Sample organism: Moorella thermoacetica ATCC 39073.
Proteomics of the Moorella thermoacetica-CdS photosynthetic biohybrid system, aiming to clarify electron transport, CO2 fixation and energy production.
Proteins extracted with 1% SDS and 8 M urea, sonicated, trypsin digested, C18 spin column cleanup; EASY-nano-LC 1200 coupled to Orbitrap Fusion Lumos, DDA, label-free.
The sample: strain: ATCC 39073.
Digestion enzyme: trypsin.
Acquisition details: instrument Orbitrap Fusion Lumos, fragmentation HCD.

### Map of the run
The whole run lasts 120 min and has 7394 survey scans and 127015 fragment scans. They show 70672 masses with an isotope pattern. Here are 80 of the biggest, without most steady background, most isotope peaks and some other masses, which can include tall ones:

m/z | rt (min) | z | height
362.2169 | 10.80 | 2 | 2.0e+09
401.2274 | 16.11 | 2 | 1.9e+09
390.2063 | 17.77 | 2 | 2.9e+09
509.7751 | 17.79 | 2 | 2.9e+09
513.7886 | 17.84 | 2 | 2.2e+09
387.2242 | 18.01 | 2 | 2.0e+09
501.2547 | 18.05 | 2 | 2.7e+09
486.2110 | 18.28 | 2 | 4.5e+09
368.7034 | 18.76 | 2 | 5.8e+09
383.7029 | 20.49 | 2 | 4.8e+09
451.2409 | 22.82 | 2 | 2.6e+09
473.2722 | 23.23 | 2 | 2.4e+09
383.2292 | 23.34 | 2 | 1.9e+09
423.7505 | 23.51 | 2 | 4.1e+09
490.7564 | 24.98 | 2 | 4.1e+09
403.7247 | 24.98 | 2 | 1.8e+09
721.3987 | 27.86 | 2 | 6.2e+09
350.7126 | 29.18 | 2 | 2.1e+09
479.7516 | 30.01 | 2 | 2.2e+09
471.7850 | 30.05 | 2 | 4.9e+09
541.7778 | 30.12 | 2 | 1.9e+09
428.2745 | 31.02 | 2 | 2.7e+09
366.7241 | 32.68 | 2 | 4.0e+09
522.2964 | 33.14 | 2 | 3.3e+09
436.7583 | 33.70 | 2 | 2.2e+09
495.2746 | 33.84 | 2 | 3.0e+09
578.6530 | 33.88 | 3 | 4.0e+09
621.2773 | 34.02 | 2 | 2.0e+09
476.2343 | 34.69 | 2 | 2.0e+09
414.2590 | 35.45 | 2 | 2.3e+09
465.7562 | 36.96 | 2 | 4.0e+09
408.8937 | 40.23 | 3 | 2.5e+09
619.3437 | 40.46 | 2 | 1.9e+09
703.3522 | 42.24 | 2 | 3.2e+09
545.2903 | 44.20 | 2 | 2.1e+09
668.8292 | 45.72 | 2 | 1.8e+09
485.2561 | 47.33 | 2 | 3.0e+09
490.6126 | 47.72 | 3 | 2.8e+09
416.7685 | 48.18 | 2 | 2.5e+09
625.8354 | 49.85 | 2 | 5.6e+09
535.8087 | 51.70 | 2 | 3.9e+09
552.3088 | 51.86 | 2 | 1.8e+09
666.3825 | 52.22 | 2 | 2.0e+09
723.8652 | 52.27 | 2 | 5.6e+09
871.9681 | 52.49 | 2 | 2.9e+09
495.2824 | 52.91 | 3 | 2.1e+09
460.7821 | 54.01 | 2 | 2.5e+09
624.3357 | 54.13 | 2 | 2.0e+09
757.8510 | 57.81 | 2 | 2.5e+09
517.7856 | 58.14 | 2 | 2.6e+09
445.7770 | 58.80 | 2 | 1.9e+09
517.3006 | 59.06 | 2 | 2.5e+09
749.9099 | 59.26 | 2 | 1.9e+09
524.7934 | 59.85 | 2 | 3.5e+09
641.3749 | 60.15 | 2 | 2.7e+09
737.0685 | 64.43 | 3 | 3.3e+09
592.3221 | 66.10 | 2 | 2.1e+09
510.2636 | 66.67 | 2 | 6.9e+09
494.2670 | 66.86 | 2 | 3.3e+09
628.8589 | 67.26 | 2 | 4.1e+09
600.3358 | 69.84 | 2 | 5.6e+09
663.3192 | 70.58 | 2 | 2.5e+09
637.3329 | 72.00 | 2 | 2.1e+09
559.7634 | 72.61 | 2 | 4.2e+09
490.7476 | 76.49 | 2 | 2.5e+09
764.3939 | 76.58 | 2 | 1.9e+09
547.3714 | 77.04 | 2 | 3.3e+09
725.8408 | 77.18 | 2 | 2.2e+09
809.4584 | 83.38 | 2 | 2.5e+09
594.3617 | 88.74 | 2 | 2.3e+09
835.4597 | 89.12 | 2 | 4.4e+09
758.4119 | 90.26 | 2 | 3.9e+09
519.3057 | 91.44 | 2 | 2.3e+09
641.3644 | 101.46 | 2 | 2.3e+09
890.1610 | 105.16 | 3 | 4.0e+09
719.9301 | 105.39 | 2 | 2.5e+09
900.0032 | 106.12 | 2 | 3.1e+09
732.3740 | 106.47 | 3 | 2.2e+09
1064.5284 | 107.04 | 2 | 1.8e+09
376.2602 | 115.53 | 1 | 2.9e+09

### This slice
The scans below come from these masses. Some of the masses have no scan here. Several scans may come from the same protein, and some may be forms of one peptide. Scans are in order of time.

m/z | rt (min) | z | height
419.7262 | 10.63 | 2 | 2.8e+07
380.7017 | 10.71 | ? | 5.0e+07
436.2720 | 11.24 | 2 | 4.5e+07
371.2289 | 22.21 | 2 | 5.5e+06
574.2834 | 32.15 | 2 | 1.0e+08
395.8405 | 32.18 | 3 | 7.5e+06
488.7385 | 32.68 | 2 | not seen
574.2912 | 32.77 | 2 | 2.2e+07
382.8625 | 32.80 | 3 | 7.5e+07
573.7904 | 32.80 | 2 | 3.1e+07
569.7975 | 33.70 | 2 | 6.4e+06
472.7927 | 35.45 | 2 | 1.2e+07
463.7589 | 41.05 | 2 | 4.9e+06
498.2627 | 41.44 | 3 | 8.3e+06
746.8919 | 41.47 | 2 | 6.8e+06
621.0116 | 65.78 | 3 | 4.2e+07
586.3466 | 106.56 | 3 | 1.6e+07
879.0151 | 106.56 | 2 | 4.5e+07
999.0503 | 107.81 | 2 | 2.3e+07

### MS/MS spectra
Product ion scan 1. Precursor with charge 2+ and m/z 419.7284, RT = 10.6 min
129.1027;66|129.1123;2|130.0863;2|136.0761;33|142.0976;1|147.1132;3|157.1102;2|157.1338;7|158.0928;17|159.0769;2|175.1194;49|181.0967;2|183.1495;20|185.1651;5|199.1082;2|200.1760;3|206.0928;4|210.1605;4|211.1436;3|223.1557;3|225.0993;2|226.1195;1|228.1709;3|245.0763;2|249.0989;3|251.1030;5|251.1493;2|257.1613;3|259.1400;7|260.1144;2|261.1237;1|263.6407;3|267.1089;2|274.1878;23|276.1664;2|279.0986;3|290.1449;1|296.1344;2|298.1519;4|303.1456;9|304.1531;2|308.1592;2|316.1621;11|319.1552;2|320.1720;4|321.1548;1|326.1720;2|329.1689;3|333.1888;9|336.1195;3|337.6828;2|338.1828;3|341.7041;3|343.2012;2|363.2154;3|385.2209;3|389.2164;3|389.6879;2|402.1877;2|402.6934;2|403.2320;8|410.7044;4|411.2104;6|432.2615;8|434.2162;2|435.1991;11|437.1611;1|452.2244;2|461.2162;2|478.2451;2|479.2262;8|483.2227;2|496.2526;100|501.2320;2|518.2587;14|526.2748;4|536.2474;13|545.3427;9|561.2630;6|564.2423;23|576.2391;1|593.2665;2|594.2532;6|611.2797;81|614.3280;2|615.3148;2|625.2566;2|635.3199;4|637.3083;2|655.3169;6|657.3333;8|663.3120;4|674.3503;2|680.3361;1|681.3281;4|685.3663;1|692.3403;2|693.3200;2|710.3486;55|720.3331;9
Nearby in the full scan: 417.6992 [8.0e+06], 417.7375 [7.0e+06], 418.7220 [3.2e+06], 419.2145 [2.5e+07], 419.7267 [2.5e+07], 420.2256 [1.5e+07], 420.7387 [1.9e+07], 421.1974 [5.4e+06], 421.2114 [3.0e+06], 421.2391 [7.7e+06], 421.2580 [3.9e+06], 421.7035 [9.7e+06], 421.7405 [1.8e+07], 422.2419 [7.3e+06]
Likeliest peptide: KVDYGTR
Confidence: 90%
From: Nicotinate-nucleotide--dimethylbenzimidazole phosphoribosyltransferase (cobT, Q2RHR6)
Assignments:
ion	m/z
y4	496.25
y5	611.28
y6	710.35
y1	175.12
imm. Y	136.08
y1-NH3	158.09
y3-NH3	316.16
y3	333.19
y4-NH3	479.23
y2-NH3	259.14
precursor-NH3^2	411.21
y5-NH3	594.25
internal DY-CO	251.10
b2-H2O	210.16
a2	200.18
b2-NH3	211.14
b2	228.17
internal DY	279.10
internal DYG	336.12
internal GT	159.08
y1-H2O	157.11
b3-NH3	326.17
y5-H2O	593.27
y6-H2O	692.34
b3	343.20
y6-NH3	693.32
y4-H2O	478.25
imm. R	129.11
y2	276.17

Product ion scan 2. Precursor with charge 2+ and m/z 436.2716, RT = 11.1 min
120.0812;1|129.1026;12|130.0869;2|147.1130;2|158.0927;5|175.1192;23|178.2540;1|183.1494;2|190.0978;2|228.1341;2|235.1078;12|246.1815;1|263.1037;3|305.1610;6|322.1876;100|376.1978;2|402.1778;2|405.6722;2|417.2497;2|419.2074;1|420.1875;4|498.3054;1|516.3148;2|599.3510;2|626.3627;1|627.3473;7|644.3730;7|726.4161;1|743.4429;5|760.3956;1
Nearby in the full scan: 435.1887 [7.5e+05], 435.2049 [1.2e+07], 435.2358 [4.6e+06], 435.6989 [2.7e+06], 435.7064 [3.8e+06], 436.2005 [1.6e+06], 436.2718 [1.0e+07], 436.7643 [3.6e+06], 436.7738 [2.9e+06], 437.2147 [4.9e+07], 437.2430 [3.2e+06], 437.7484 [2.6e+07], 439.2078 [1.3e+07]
Likeliest peptide: KVQVIER
Confidence: 99%
From: Nicotinate-nucleotide--dimethylbenzimidazole phosphoribosyltransferase (cobT, Q2RHR6)
Assignments:
ion	m/z
y1	175.12
y5	644.37
y5-NH3	627.35
y1-NH3	158.09
y6	743.44
y4	516.31
y3	417.25
y4-H2O	498.31
y5-H2O	626.36
y6-NH3	726.42

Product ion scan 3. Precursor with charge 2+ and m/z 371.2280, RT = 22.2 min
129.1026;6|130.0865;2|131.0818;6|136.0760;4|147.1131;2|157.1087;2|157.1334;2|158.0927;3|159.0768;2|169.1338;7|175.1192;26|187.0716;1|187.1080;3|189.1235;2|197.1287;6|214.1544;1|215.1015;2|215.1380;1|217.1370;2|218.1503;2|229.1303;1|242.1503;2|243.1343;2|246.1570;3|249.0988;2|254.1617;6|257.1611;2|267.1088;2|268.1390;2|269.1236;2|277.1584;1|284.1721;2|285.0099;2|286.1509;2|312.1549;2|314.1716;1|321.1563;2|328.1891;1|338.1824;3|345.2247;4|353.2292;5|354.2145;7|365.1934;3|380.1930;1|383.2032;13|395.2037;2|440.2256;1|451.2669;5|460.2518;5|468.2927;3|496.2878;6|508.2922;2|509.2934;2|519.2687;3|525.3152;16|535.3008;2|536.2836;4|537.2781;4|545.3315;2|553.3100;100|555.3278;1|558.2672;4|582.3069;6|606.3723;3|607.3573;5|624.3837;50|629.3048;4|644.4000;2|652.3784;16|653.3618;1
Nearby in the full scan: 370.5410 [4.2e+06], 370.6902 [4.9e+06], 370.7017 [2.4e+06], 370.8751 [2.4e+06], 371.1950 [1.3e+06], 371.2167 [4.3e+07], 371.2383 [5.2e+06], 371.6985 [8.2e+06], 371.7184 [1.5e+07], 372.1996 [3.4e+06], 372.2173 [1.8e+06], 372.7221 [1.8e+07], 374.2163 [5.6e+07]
Likeliest peptide: PVDVLAK
Confidence: 70%
From: Nicotinate-nucleotide--dimethylbenzimidazole phosphoribosyltransferase (cobT, Q2RHR6), if the peptide is right
Assignments:
ion	m/z
a2	169.13
b2	197.13
y1-H2O	129.10
y1	147.11
b3	312.15
y2	218.15
y6	644.40
y1-NH3	130.09
y5	545.33

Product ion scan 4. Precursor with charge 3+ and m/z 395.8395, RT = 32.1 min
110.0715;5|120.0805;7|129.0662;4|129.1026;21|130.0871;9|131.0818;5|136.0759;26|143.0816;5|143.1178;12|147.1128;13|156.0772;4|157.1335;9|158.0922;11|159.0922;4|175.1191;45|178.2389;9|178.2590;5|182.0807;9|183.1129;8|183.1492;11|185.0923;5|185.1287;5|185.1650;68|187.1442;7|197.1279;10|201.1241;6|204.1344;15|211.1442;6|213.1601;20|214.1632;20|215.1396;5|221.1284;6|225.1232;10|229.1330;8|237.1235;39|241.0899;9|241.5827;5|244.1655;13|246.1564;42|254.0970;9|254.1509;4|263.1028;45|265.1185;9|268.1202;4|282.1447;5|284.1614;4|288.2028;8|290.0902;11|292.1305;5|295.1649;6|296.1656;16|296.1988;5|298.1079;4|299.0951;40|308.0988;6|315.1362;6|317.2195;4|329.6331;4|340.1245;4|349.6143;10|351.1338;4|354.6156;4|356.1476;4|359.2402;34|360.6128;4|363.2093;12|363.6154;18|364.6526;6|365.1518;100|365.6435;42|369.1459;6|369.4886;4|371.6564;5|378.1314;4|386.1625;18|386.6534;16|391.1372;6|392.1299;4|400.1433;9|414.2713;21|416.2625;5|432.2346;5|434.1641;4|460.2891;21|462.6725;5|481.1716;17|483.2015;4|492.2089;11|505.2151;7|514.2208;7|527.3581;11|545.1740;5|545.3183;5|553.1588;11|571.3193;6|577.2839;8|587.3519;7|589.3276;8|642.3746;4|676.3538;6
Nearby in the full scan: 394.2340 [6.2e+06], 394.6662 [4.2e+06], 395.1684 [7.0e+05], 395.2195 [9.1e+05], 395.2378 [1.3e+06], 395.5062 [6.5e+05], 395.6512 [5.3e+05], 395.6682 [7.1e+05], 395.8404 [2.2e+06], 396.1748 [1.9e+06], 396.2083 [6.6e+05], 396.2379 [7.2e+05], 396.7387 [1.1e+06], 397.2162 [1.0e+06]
Likeliest peptide: GTGIDDETLAR plus a calcium ion in place of two protons (+37.947 Da), site not determined
Confidence: 90%
From: Nicotinate-nucleotide--dimethylbenzimidazole phosphoribosyltransferase (cobT, Q2RHR6)
Assignments:
ion	m/z
y1	175.12
y2	246.16
y3	359.24
y4	460.29
y1-NH3	158.09
y2-NH3	229.13
y5	589.33
y9-H2O^2	505.22
y9^2	514.22
y5-H2O	571.32
y5^2	295.16
a2	131.08
y6^2	371.66

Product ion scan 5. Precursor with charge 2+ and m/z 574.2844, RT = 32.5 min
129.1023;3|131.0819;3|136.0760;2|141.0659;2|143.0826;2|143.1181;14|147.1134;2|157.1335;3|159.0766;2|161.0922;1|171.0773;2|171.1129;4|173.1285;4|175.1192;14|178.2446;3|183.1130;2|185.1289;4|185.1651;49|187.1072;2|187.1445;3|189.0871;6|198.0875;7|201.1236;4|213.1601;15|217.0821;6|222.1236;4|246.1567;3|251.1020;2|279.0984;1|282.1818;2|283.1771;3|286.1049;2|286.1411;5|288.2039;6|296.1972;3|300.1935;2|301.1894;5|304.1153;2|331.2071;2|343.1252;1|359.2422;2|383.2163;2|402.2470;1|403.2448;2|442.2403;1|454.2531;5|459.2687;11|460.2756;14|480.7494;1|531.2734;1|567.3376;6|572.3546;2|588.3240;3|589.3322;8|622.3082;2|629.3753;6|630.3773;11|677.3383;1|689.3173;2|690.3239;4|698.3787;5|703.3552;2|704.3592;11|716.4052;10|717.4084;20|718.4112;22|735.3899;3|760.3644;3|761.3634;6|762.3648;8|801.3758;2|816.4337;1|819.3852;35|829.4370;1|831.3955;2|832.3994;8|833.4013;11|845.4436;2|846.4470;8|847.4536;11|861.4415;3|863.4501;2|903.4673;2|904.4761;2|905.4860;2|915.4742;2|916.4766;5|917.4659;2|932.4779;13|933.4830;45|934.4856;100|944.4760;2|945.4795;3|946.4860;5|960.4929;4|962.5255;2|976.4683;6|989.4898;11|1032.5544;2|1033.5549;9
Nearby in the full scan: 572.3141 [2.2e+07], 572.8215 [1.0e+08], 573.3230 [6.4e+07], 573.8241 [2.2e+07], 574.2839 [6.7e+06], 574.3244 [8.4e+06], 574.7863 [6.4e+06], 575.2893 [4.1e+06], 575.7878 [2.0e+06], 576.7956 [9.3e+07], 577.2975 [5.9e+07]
Relative to scan 4, this peptide measures about 37.94 Da lighter. Recurring here: scan 4's y1, y2, y3 and y5.
Likeliest peptide: GTGIDDETLAR
Confidence: 99%
From: Nicotinate-nucleotide--dimethylbenzimidazole phosphoribosyltransferase (cobT, Q2RHR6)
Assignments:
ion	m/z
y7	819.39
y1	175.12
y8	932.48
y6	704.36
y9	989.49
y5	589.33
b3-H2O	198.09
y2	246.16
a2	131.08
b2-H2O	141.07
y3	359.24
b2	159.08
y7-H2O	801.38
Further peaks fit a co-eluting peptide: LVSESGIGAGVR/2 at m/z 572.82, with b2 213.16, b3 300.19, y3 331.21, y4 402.25, y5 459.27, y6 572.35, y7 629.38, y8 716.41, y9 845.44

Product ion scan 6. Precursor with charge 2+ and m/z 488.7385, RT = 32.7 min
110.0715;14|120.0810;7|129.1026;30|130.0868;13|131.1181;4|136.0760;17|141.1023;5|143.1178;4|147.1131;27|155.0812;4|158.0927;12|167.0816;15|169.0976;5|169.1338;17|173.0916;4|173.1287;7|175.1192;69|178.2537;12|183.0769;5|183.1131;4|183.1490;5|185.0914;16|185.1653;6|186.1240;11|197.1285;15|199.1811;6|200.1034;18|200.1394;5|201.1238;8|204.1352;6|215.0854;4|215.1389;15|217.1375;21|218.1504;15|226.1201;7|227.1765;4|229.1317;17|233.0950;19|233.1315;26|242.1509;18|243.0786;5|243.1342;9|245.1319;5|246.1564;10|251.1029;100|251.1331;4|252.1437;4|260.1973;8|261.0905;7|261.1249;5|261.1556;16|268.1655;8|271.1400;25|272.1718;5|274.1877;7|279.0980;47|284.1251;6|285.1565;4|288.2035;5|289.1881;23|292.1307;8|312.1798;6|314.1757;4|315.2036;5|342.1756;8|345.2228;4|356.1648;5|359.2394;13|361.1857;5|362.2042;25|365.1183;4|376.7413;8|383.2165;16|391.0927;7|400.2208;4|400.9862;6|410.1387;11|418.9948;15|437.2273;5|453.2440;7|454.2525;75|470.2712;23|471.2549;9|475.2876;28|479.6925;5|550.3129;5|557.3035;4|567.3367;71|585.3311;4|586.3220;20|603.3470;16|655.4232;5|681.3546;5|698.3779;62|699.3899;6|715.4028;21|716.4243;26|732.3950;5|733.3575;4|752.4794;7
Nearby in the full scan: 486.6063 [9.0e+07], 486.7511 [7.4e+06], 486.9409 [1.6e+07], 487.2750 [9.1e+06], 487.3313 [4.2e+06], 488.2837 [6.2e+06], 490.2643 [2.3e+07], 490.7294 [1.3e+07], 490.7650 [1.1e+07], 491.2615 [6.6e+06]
Likeliest peptide: DYMIAAHR
Confidence: 99%
From: Nicotinate-nucleotide--dimethylbenzimidazole phosphoribosyltransferase (cobT, Q2RHR6)
Assignments:
ion	m/z
a2	251.10
y4	454.25
y5	567.34
y1	175.12
y6	698.38
b2	279.10
imm. Y	136.08
y3	383.22
imm. H	110.07
y1-NH3	158.09
b3	410.14
b2-H2O	261.09
y2	312.18
y5-NH3	550.31
y6-NH3	681.35
y4-NH3	437.23

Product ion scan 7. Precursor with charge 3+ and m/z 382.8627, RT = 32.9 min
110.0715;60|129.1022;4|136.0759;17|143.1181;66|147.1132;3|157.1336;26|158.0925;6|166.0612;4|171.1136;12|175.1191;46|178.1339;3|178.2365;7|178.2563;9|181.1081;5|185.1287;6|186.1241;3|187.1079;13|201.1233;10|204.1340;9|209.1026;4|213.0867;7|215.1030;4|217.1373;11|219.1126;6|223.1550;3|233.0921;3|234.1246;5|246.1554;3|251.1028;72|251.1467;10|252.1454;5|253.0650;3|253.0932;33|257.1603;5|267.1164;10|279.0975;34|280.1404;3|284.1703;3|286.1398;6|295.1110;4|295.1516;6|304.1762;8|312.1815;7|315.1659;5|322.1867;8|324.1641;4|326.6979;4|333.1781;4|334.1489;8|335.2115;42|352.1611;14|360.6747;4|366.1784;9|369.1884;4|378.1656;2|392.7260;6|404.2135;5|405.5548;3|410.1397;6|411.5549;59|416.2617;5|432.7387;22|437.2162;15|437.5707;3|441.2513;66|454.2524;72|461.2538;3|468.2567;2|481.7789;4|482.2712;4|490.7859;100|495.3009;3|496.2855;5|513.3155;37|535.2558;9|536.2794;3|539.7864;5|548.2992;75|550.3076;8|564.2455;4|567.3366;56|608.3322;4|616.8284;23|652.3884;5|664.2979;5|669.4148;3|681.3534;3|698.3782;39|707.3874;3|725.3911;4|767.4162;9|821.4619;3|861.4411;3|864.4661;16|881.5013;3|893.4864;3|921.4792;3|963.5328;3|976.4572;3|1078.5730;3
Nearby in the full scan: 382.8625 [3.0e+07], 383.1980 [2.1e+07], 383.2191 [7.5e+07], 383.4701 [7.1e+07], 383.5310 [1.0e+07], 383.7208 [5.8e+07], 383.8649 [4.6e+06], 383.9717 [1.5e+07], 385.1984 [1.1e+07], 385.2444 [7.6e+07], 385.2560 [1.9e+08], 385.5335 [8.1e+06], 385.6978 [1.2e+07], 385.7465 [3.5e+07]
Against scan 6, the neutral mass is about 170.10 Da heavier. The peaks in common include that scan's y1, y2, y4, y5 and y6.
Likeliest peptide: AVDYMIAAHR
Confidence: 99%
From: Nicotinate-nucleotide--dimethylbenzimidazole phosphoribosyltransferase (cobT, Q2RHR6)
Assignments:
ion	m/z
y4	454.25
a2	143.12
imm. H	110.07
y5	567.34
y1	175.12
y6	698.38
imm. Y	136.08
b2	171.11
y5-NH3	550.31
y2	312.18
y2-NH3	295.15
internal DYM	410.14
y1-NH3	158.09
b3	286.14
internal AAH	280.14
y6-NH3	681.35
y7	861.44
y5^2	284.17
internal VDY	378.17
Further peaks fit a co-eluting peptide: IALHDVPDRPGIAR/4 at m/z 383.22, with b2 185.13, y2 246.16, y4 416.26, y5 513.32, y6 669.41, y8 881.50

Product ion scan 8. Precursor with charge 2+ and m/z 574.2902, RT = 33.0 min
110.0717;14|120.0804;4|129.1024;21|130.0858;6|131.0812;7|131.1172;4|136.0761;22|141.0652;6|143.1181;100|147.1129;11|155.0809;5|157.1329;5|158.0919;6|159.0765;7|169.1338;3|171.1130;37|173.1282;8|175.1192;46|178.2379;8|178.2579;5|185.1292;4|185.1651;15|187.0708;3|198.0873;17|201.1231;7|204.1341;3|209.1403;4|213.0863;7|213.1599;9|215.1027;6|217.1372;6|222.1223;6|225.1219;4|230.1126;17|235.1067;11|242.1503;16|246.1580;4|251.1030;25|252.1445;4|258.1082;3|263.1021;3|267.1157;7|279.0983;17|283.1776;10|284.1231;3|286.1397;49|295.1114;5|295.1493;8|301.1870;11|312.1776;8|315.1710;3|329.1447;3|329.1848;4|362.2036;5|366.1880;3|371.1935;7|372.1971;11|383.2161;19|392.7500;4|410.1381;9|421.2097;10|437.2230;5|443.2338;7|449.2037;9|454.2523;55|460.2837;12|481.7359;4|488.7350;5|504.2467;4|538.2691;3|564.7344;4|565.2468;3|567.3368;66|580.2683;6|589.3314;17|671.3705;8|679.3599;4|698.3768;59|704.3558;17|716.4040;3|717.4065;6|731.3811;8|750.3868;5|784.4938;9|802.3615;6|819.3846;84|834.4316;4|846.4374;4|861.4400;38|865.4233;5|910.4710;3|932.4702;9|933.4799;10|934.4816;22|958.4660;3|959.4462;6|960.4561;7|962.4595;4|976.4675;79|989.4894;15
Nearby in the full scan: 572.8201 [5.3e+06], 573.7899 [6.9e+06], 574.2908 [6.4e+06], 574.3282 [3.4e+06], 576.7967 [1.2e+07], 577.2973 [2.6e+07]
Likeliest peptide: AVDYMIAAHR with an M+1 precursor
Confidence: 99%
From: Nicotinate-nucleotide--dimethylbenzimidazole phosphoribosyltransferase (cobT, Q2RHR6)
Assignments:
ion	m/z
a2	143.12
y8	976.47
y5	567.34
y6	698.38
y4	454.25
b3	286.14
y1	175.12
y7	861.44
b2	171.11
internal DY-CO	251.10
imm. Y	136.08
y3	383.22
internal DY	279.10
imm. H	110.07
a4	421.21
internal DYM	410.14
b4	449.20
y2-NH3	295.15
y2	312.18
internal YM-CO	267.12
y8-NH3+i	960.46
y8-NH3	959.45
internal VD	215.10
y1-NH3	158.09
y4-NH3	437.22
y8^2	488.74
internal IA-CO	157.13
internal YM	295.11
internal IA	185.13
y8-H2O	958.47
y9^2	538.27
y3-NH3	366.19

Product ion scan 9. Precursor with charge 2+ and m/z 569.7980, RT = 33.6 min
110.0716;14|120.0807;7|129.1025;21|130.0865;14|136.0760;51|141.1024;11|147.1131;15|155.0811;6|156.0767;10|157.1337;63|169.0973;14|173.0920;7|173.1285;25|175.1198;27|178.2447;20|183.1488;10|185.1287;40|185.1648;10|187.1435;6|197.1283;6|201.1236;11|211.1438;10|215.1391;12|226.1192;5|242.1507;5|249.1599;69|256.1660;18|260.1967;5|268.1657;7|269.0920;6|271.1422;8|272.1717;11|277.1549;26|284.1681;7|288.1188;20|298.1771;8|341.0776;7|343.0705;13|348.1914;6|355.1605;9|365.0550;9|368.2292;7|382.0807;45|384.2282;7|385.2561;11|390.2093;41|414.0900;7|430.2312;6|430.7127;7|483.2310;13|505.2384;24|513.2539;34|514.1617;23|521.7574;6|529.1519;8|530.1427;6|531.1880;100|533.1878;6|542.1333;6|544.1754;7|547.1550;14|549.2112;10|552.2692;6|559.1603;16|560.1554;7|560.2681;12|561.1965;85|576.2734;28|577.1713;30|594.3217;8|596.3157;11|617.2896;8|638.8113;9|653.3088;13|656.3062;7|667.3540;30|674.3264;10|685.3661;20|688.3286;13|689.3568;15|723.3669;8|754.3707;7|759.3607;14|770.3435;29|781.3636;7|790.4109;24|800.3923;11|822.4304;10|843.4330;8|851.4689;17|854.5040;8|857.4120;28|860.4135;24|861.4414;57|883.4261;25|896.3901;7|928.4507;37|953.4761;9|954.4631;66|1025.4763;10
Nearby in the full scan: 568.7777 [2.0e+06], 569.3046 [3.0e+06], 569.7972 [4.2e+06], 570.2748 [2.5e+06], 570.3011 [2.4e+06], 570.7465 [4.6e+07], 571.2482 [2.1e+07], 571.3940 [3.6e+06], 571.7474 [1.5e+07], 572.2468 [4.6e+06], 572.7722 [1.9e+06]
Likeliest peptide: ALALNRPDPGD
Confidence: 98%
From: Nicotinate-nucleotide--dimethylbenzimidazole phosphoribosyltransferase (cobT, Q2RHR6)
Assignments:
ion	m/z
y9	954.46
a2	157.13
b2	185.13
y7	770.34
y8	883.43
y3	288.12
b3	256.17
b8	851.47
y6	656.31

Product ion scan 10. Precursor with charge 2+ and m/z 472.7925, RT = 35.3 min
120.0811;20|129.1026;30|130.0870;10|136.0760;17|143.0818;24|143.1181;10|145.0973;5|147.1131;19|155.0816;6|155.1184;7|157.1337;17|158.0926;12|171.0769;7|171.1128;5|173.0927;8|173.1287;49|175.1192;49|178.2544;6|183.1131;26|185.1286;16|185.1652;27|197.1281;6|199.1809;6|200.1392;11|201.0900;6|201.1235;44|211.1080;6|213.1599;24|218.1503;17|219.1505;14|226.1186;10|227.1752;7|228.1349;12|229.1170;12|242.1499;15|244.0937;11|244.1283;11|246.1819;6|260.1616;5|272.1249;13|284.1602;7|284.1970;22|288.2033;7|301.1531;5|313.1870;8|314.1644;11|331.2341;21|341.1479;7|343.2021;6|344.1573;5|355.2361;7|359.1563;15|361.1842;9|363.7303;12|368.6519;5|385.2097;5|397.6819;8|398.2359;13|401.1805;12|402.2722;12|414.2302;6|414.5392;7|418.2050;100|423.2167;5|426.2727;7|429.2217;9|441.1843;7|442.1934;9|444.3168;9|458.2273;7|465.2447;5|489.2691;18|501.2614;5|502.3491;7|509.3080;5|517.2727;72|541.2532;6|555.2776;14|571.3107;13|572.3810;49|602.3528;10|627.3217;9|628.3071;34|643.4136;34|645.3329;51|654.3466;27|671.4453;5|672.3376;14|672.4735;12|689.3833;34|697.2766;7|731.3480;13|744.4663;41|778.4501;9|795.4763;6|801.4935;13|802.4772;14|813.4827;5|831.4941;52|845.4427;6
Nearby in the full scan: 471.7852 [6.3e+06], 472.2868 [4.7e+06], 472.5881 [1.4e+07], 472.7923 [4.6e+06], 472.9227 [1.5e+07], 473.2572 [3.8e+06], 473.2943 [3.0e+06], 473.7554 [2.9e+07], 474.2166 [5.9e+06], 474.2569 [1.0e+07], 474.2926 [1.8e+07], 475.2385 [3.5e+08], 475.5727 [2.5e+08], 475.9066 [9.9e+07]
Likeliest peptide: ISTAGALLAK
Confidence: 99%
From: Nicotinate-nucleotide--dimethylbenzimidazole phosphoribosyltransferase (cobT, Q2RHR6)
Assignments:
ion	m/z
y9	831.49
y6	572.38
a2	173.13
b2	201.12
y8	744.47
y7	643.41
y1-H2O	129.10
b2-H2O	183.11
y3	331.23
y1	147.11
y2	218.15
internal GAL	242.15
y8-H2O^2	363.73
y2-H2O	200.14
y1-NH3	130.09
y4	444.32
internal AGAL	313.19
internal GALL	355.24
b3-H2O	284.16
y9-H2O	813.48
internal TAGA	301.15

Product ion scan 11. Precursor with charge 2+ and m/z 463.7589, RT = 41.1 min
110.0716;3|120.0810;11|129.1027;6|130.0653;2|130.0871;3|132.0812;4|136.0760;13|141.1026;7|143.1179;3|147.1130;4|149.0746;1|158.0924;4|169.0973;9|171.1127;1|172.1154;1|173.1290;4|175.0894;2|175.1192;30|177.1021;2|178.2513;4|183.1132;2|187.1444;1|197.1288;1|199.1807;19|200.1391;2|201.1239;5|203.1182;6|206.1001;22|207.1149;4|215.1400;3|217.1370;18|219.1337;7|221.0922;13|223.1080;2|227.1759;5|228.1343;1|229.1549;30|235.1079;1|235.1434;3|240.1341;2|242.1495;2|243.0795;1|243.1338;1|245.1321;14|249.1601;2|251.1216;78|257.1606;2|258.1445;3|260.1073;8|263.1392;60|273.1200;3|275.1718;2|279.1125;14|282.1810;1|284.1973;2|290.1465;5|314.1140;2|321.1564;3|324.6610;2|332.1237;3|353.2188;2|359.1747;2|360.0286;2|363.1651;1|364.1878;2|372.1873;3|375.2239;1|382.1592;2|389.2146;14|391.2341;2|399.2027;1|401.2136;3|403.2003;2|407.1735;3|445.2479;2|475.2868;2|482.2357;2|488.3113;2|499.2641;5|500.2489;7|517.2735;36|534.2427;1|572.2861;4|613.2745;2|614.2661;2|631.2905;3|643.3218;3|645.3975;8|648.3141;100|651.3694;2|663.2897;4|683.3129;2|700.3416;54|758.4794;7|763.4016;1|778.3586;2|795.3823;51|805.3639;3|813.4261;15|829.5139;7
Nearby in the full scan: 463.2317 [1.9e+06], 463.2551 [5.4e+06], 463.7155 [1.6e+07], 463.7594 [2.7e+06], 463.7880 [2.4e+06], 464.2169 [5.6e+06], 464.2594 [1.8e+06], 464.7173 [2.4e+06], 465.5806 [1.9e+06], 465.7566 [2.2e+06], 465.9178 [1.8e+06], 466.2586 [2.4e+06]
Likeliest peptide: ILGAAYYR
Confidence: 98%
From: Nicotinate-nucleotide--dimethylbenzimidazole phosphoribosyltransferase (cobT, Q2RHR6)
Assignments:
ion	m/z
y6	700.34
y1	175.12
a2	199.18
y7	813.43
imm. Y	136.08
b2	227.18
y1-NH3	158.09
y4	572.29
y2-NH3	321.16
y5	643.32
b3	284.20
y6-NH3	683.31

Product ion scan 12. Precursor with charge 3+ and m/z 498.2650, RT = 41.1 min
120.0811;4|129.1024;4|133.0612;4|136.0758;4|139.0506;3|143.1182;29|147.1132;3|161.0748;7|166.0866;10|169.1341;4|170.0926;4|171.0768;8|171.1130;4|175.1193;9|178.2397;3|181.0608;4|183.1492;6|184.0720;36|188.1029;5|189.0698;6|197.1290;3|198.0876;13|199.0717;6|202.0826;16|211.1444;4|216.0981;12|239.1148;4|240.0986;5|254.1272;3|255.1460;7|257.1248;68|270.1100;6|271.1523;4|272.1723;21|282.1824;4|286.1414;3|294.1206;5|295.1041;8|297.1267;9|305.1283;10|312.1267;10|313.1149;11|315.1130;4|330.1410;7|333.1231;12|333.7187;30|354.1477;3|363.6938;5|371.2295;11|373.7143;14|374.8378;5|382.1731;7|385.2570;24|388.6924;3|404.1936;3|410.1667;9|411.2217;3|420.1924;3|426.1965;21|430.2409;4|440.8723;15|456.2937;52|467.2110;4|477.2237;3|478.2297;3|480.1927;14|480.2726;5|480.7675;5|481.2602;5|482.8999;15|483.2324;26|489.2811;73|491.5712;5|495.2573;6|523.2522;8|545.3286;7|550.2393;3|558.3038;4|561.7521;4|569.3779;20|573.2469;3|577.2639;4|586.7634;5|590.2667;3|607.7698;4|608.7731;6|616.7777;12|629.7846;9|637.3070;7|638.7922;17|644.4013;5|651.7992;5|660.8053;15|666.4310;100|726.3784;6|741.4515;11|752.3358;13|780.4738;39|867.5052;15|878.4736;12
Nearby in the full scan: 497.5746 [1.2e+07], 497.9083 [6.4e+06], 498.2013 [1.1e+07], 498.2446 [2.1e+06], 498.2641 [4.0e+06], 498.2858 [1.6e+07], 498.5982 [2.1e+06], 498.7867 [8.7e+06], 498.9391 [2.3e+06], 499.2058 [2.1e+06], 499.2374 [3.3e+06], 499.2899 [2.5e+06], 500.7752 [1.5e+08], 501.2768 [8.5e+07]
Likeliest peptide: NRPDPGDPVDVLAK
Confidence: 80%
From: Nicotinate-nucleotide--dimethylbenzimidazole phosphoribosyltransferase (cobT, Q2RHR6), if the peptide is right
Assignments:
ion	m/z
b4	483.23
b7	752.34
y7^2	371.23
y7	741.45
b6	637.31
y5	545.33
y6	644.40
y1-H2O	129.10
b2	271.15
y1	147.11
b2-NH3	254.13

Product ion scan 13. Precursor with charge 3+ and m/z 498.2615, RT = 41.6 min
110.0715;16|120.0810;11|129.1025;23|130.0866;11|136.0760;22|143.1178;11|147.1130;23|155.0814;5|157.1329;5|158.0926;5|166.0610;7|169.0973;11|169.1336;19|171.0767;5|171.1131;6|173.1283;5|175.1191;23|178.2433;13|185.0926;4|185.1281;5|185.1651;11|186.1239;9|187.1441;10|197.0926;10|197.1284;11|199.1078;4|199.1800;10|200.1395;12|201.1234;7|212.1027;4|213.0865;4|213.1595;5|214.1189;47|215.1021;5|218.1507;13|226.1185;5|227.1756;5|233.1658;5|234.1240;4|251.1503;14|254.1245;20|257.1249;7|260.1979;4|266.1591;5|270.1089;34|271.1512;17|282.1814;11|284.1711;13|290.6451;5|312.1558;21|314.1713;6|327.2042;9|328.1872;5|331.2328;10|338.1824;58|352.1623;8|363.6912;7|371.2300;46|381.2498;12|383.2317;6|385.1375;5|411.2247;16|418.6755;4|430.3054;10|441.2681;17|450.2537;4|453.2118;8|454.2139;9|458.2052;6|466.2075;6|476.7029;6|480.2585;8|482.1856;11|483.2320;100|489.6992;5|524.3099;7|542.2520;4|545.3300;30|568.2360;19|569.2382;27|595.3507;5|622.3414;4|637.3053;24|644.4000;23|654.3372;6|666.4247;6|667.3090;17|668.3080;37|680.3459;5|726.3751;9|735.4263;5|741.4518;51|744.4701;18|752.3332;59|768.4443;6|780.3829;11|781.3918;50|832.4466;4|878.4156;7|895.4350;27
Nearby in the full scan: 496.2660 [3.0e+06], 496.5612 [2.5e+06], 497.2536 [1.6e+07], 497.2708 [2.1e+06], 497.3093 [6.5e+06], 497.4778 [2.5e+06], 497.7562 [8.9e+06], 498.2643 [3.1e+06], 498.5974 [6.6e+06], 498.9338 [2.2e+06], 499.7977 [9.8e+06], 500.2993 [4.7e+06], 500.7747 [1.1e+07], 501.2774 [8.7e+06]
Likeliest peptide: NRPDPGDPVDVLAK
Confidence: 99%
From: Nicotinate-nucleotide--dimethylbenzimidazole phosphoribosyltransferase (cobT, Q2RHR6)
Assignments:
ion	m/z
b4	483.23
b7	752.33
y7	741.45
y7^2	371.23
internal DPG	270.11
y5	545.33
b6	637.31
y1-H2O	129.10
y6	644.40
y1	147.11
internal DPV	312.16
b2-NH3	254.12
b2	271.15
internal PVDV	411.22
y2	218.15
y2-H2O	200.14
y1-NH3	130.09
internal PDPGD	482.19
y4	430.31
y3	331.23
internal PVDVL	524.31
y2-NH3	201.12
internal VDV	314.17
b4-NH3	466.21
b5^2	290.65
internal DVL	328.19
internal DPGD	385.14

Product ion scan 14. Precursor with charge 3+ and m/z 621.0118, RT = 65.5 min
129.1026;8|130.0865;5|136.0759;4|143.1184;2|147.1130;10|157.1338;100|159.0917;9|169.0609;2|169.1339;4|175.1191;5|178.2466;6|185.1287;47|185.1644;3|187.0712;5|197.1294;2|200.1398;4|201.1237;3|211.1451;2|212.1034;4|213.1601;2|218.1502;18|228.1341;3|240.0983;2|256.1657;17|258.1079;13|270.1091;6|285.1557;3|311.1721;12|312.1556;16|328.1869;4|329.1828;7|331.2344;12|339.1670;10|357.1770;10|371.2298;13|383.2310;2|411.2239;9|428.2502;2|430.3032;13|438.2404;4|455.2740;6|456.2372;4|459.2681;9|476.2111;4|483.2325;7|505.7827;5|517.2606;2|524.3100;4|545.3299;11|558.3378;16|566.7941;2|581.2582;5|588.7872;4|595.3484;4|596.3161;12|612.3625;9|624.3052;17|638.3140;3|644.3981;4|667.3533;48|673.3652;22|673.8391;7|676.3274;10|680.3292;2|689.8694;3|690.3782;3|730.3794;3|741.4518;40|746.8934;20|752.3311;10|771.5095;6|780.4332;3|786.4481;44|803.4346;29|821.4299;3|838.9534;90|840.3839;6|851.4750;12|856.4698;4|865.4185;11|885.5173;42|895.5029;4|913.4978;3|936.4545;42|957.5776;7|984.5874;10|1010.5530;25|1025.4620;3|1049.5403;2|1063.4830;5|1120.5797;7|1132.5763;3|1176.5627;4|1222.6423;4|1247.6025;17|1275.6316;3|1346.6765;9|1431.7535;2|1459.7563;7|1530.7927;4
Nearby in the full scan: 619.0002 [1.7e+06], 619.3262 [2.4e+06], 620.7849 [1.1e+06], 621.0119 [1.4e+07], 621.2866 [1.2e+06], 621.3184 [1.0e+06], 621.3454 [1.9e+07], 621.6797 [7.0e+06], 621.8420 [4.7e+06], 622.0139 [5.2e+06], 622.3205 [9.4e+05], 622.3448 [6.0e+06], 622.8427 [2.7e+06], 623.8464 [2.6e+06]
Against scan 13, the neutral mass is about 368.25 Da heavier. Recurring here: that scan's y1, y2, y3, y4, y5, y6, y7 and y7^2. Moved by the same mass: that scan's b4 to 851.48 (b8 here), b7 to 1120.58 (b11 here).
Likeliest peptide: ALALNRPDPGDPVDVLAK
Confidence: 99%
From: Nicotinate-nucleotide--dimethylbenzimidazole phosphoribosyltransferase (cobT, Q2RHR6)
Assignments:
ion	m/z
a2	157.13
y16^2	838.95
b2	185.13
y7	741.45
y15^2	803.43
y10	1010.55
y14^2	746.89
y2	218.15
b3	256.17
internal DPV	312.16
y7^2	371.23
y4	430.30
y3	331.23
b8	851.48
y5	545.33
y1	147.11
internal PVDV	411.22
y1-H2O	129.10
internal NRPD	483.23
b11	1120.58
internal DPG	270.11
internal ALNR	455.27
y1-NH3	130.09
y10^2	505.78
internal PGDPVD	581.26
y6	644.40
internal PVDVL	524.31
b15	1530.79
y17^2	895.50
y2-H2O	200.14
y12	1222.64
internal DVL	328.19
internal PVDVLA	595.35
internal PV-CO	169.13
y9	913.50
y2-NH3	201.12
internal LN	228.13
internal VL-CO	185.16
y13^2	689.87
internal PV	197.13
internal VL	213.16

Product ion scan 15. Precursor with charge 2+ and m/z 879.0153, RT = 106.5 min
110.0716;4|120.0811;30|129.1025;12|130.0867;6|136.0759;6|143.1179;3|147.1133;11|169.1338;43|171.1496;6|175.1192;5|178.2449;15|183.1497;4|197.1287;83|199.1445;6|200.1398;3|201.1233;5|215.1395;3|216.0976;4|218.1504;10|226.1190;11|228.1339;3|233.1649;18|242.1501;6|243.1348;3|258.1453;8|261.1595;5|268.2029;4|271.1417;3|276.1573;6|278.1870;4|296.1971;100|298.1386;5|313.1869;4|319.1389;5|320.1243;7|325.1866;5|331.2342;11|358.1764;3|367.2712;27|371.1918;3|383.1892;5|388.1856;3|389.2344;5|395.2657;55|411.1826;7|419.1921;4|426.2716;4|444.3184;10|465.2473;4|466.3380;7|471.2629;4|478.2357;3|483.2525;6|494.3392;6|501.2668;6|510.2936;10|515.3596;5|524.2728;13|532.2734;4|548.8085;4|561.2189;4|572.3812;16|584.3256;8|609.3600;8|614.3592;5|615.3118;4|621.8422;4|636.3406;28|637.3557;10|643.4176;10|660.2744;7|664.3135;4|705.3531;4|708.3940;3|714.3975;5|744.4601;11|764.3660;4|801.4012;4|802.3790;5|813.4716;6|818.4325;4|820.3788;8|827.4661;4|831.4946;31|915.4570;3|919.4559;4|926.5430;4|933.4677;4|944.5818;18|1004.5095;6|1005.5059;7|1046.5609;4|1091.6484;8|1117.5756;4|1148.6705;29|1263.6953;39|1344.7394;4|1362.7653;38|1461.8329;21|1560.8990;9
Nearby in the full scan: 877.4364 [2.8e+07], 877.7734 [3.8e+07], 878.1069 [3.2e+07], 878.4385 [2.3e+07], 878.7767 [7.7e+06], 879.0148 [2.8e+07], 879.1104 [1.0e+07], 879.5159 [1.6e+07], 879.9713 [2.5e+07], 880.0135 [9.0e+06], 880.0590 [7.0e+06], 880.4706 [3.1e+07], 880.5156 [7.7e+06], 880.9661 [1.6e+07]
Relative to scan 10, the neutral mass is about 812.45 Da heavier. Shared peaks include scan 10's y1, y2, y3, y4, y6, y7, y8 and y9.
Likeliest peptide: VPVVVDGFISTAGALLAK
Confidence: 99%
From: Nicotinate-nucleotide--dimethylbenzimidazole phosphoribosyltransferase (cobT, Q2RHR6)
Assignments:
ion	m/z
b3	296.20
b2	197.13
b4	395.27
a2	169.13
y13	1263.70
y14	1362.77
y9	831.49
imm. F	120.08
y12	1148.67
a4	367.27
y15	1461.83
internal FI-CO	233.16
y10	944.58
y6	572.38
y1-H2O	129.10
y3	331.23
y1	147.11
y8	744.46
internal PVVVD	510.29
y4	444.32
y2	218.15
y7	643.42
y16	1560.90
y11	1091.65
b6	609.36
a5	466.34
internal DGF	320.12
internal VV-CO	171.15
internal VV	199.14
internal GAL	242.15
y1-NH3	130.09
b5	494.34
y5	515.36
internal FI	261.16
y2-NH3	201.12
internal VDGF	419.19
b3-H2O	278.19
internal AGAL	313.19
b9	926.54
a3	268.20
y2-H2O	200.14
internal VVDG	371.19

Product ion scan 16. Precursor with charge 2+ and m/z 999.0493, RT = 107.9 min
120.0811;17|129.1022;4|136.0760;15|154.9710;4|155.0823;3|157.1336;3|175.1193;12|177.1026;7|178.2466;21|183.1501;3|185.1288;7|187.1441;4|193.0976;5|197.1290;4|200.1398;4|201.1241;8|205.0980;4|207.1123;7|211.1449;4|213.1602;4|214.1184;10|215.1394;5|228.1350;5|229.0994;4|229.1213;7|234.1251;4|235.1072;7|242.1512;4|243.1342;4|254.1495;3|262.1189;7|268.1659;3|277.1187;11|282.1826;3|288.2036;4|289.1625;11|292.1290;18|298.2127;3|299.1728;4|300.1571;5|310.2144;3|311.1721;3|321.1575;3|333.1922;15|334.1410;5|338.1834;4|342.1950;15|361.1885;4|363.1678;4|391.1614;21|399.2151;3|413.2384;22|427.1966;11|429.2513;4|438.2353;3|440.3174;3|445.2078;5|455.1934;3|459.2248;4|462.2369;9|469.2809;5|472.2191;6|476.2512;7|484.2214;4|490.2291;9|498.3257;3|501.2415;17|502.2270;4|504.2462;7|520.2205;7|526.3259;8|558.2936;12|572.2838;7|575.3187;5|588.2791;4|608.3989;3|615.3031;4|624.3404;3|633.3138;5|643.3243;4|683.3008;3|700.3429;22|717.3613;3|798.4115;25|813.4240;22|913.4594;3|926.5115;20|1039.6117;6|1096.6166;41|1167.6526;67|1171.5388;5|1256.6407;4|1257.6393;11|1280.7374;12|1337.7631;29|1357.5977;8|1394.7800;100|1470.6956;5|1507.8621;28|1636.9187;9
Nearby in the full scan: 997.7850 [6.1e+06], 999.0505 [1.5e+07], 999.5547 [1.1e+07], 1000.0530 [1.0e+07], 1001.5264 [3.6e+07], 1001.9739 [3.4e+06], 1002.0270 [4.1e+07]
Against scan 11, this peptide measures about 1070.58 Da heavier. Shared peaks include scan 11's y1, y4, y5, y6 and y7.
Likeliest peptide: VGGFEIGGIAGLILGAAYYR
Confidence: 99%
From: Nicotinate-nucleotide--dimethylbenzimidazole phosphoribosyltransferase (cobT, Q2RHR6)
Assignments:
ion	m/z
y14	1394.78
y11	1167.65
y10	1096.62
y13	1337.76
y15	1507.86
y7	813.42
y6	700.34
internal GGFE	391.16
y8	926.51
imm. F	120.08
y3	501.24
imm. Y	136.08
a4	333.19
y12	1280.74
y1	175.12
internal FE	277.12
b3	214.12
y16	1636.92
b5	490.23
a5	462.24
internal AY-CO	207.11
internal GGF	262.12
internal GF-CO	177.10
internal AY	235.11
y4	572.28
internal IA	185.13
b5-H2O	472.22
internal GFE	334.14
internal IGG	228.14
internal EI-CO	215.14
internal EIG	300.16
internal GAAY	363.17
internal GF	205.10
internal GIA	242.15
b4	361.19
a2	129.10
y2	338.18
internal GGIA	299.17
y5	643.32
internal EI	243.13
y3-NH3	484.22
internal IA-CO	157.13
y2-NH3	321.16
b8	717.36

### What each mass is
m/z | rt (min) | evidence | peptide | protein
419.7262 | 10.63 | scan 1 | KVDYGTR | cobT
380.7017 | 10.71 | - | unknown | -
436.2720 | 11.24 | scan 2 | KVQVIER | cobT
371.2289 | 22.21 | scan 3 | PVDVLAK (uncertain) | cobT, if the peptide is right
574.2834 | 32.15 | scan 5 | GTGIDDETLAR | cobT
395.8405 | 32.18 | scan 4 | GTGIDDETLAR, carrying a calcium ion in place of two protons (+37.947 Da) at an undetermined site | cobT
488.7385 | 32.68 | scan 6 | DYMIAAHR | cobT
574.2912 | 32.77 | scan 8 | AVDYMIAAHR with an M+1 precursor | cobT
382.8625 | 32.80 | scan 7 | AVDYMIAAHR | cobT
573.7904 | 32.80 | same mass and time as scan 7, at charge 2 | AVDYMIAAHR | cobT
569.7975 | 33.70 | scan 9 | ALALNRPDPGD | cobT
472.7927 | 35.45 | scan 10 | ISTAGALLAK | cobT
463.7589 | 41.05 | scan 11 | ILGAAYYR | cobT
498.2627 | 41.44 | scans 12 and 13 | NRPDPGDPVDVLAK | cobT
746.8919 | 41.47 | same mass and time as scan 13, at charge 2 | NRPDPGDPVDVLAK | cobT
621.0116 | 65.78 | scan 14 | ALALNRPDPGDPVDVLAK | cobT
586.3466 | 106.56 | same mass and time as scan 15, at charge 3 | VPVVVDGFISTAGALLAK | cobT
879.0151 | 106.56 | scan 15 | VPVVVDGFISTAGALLAK | cobT
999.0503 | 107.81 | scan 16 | VGGFEIGGIAGLILGAAYYR | cobT

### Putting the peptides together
- Scans 1, 2, 4, 5, 6, 7, 8, 9, 10, 11, 13, 14, 15 and 16: 12 peptides of Nicotinate-nucleotide--dimethylbenzimidazole phosphoribosyltransferase (cobT, Q2RHR6). These scans cover residues 135-141, 208-281 and 287-296 of its 362 residues. Scans 3 and 12 may belong here too.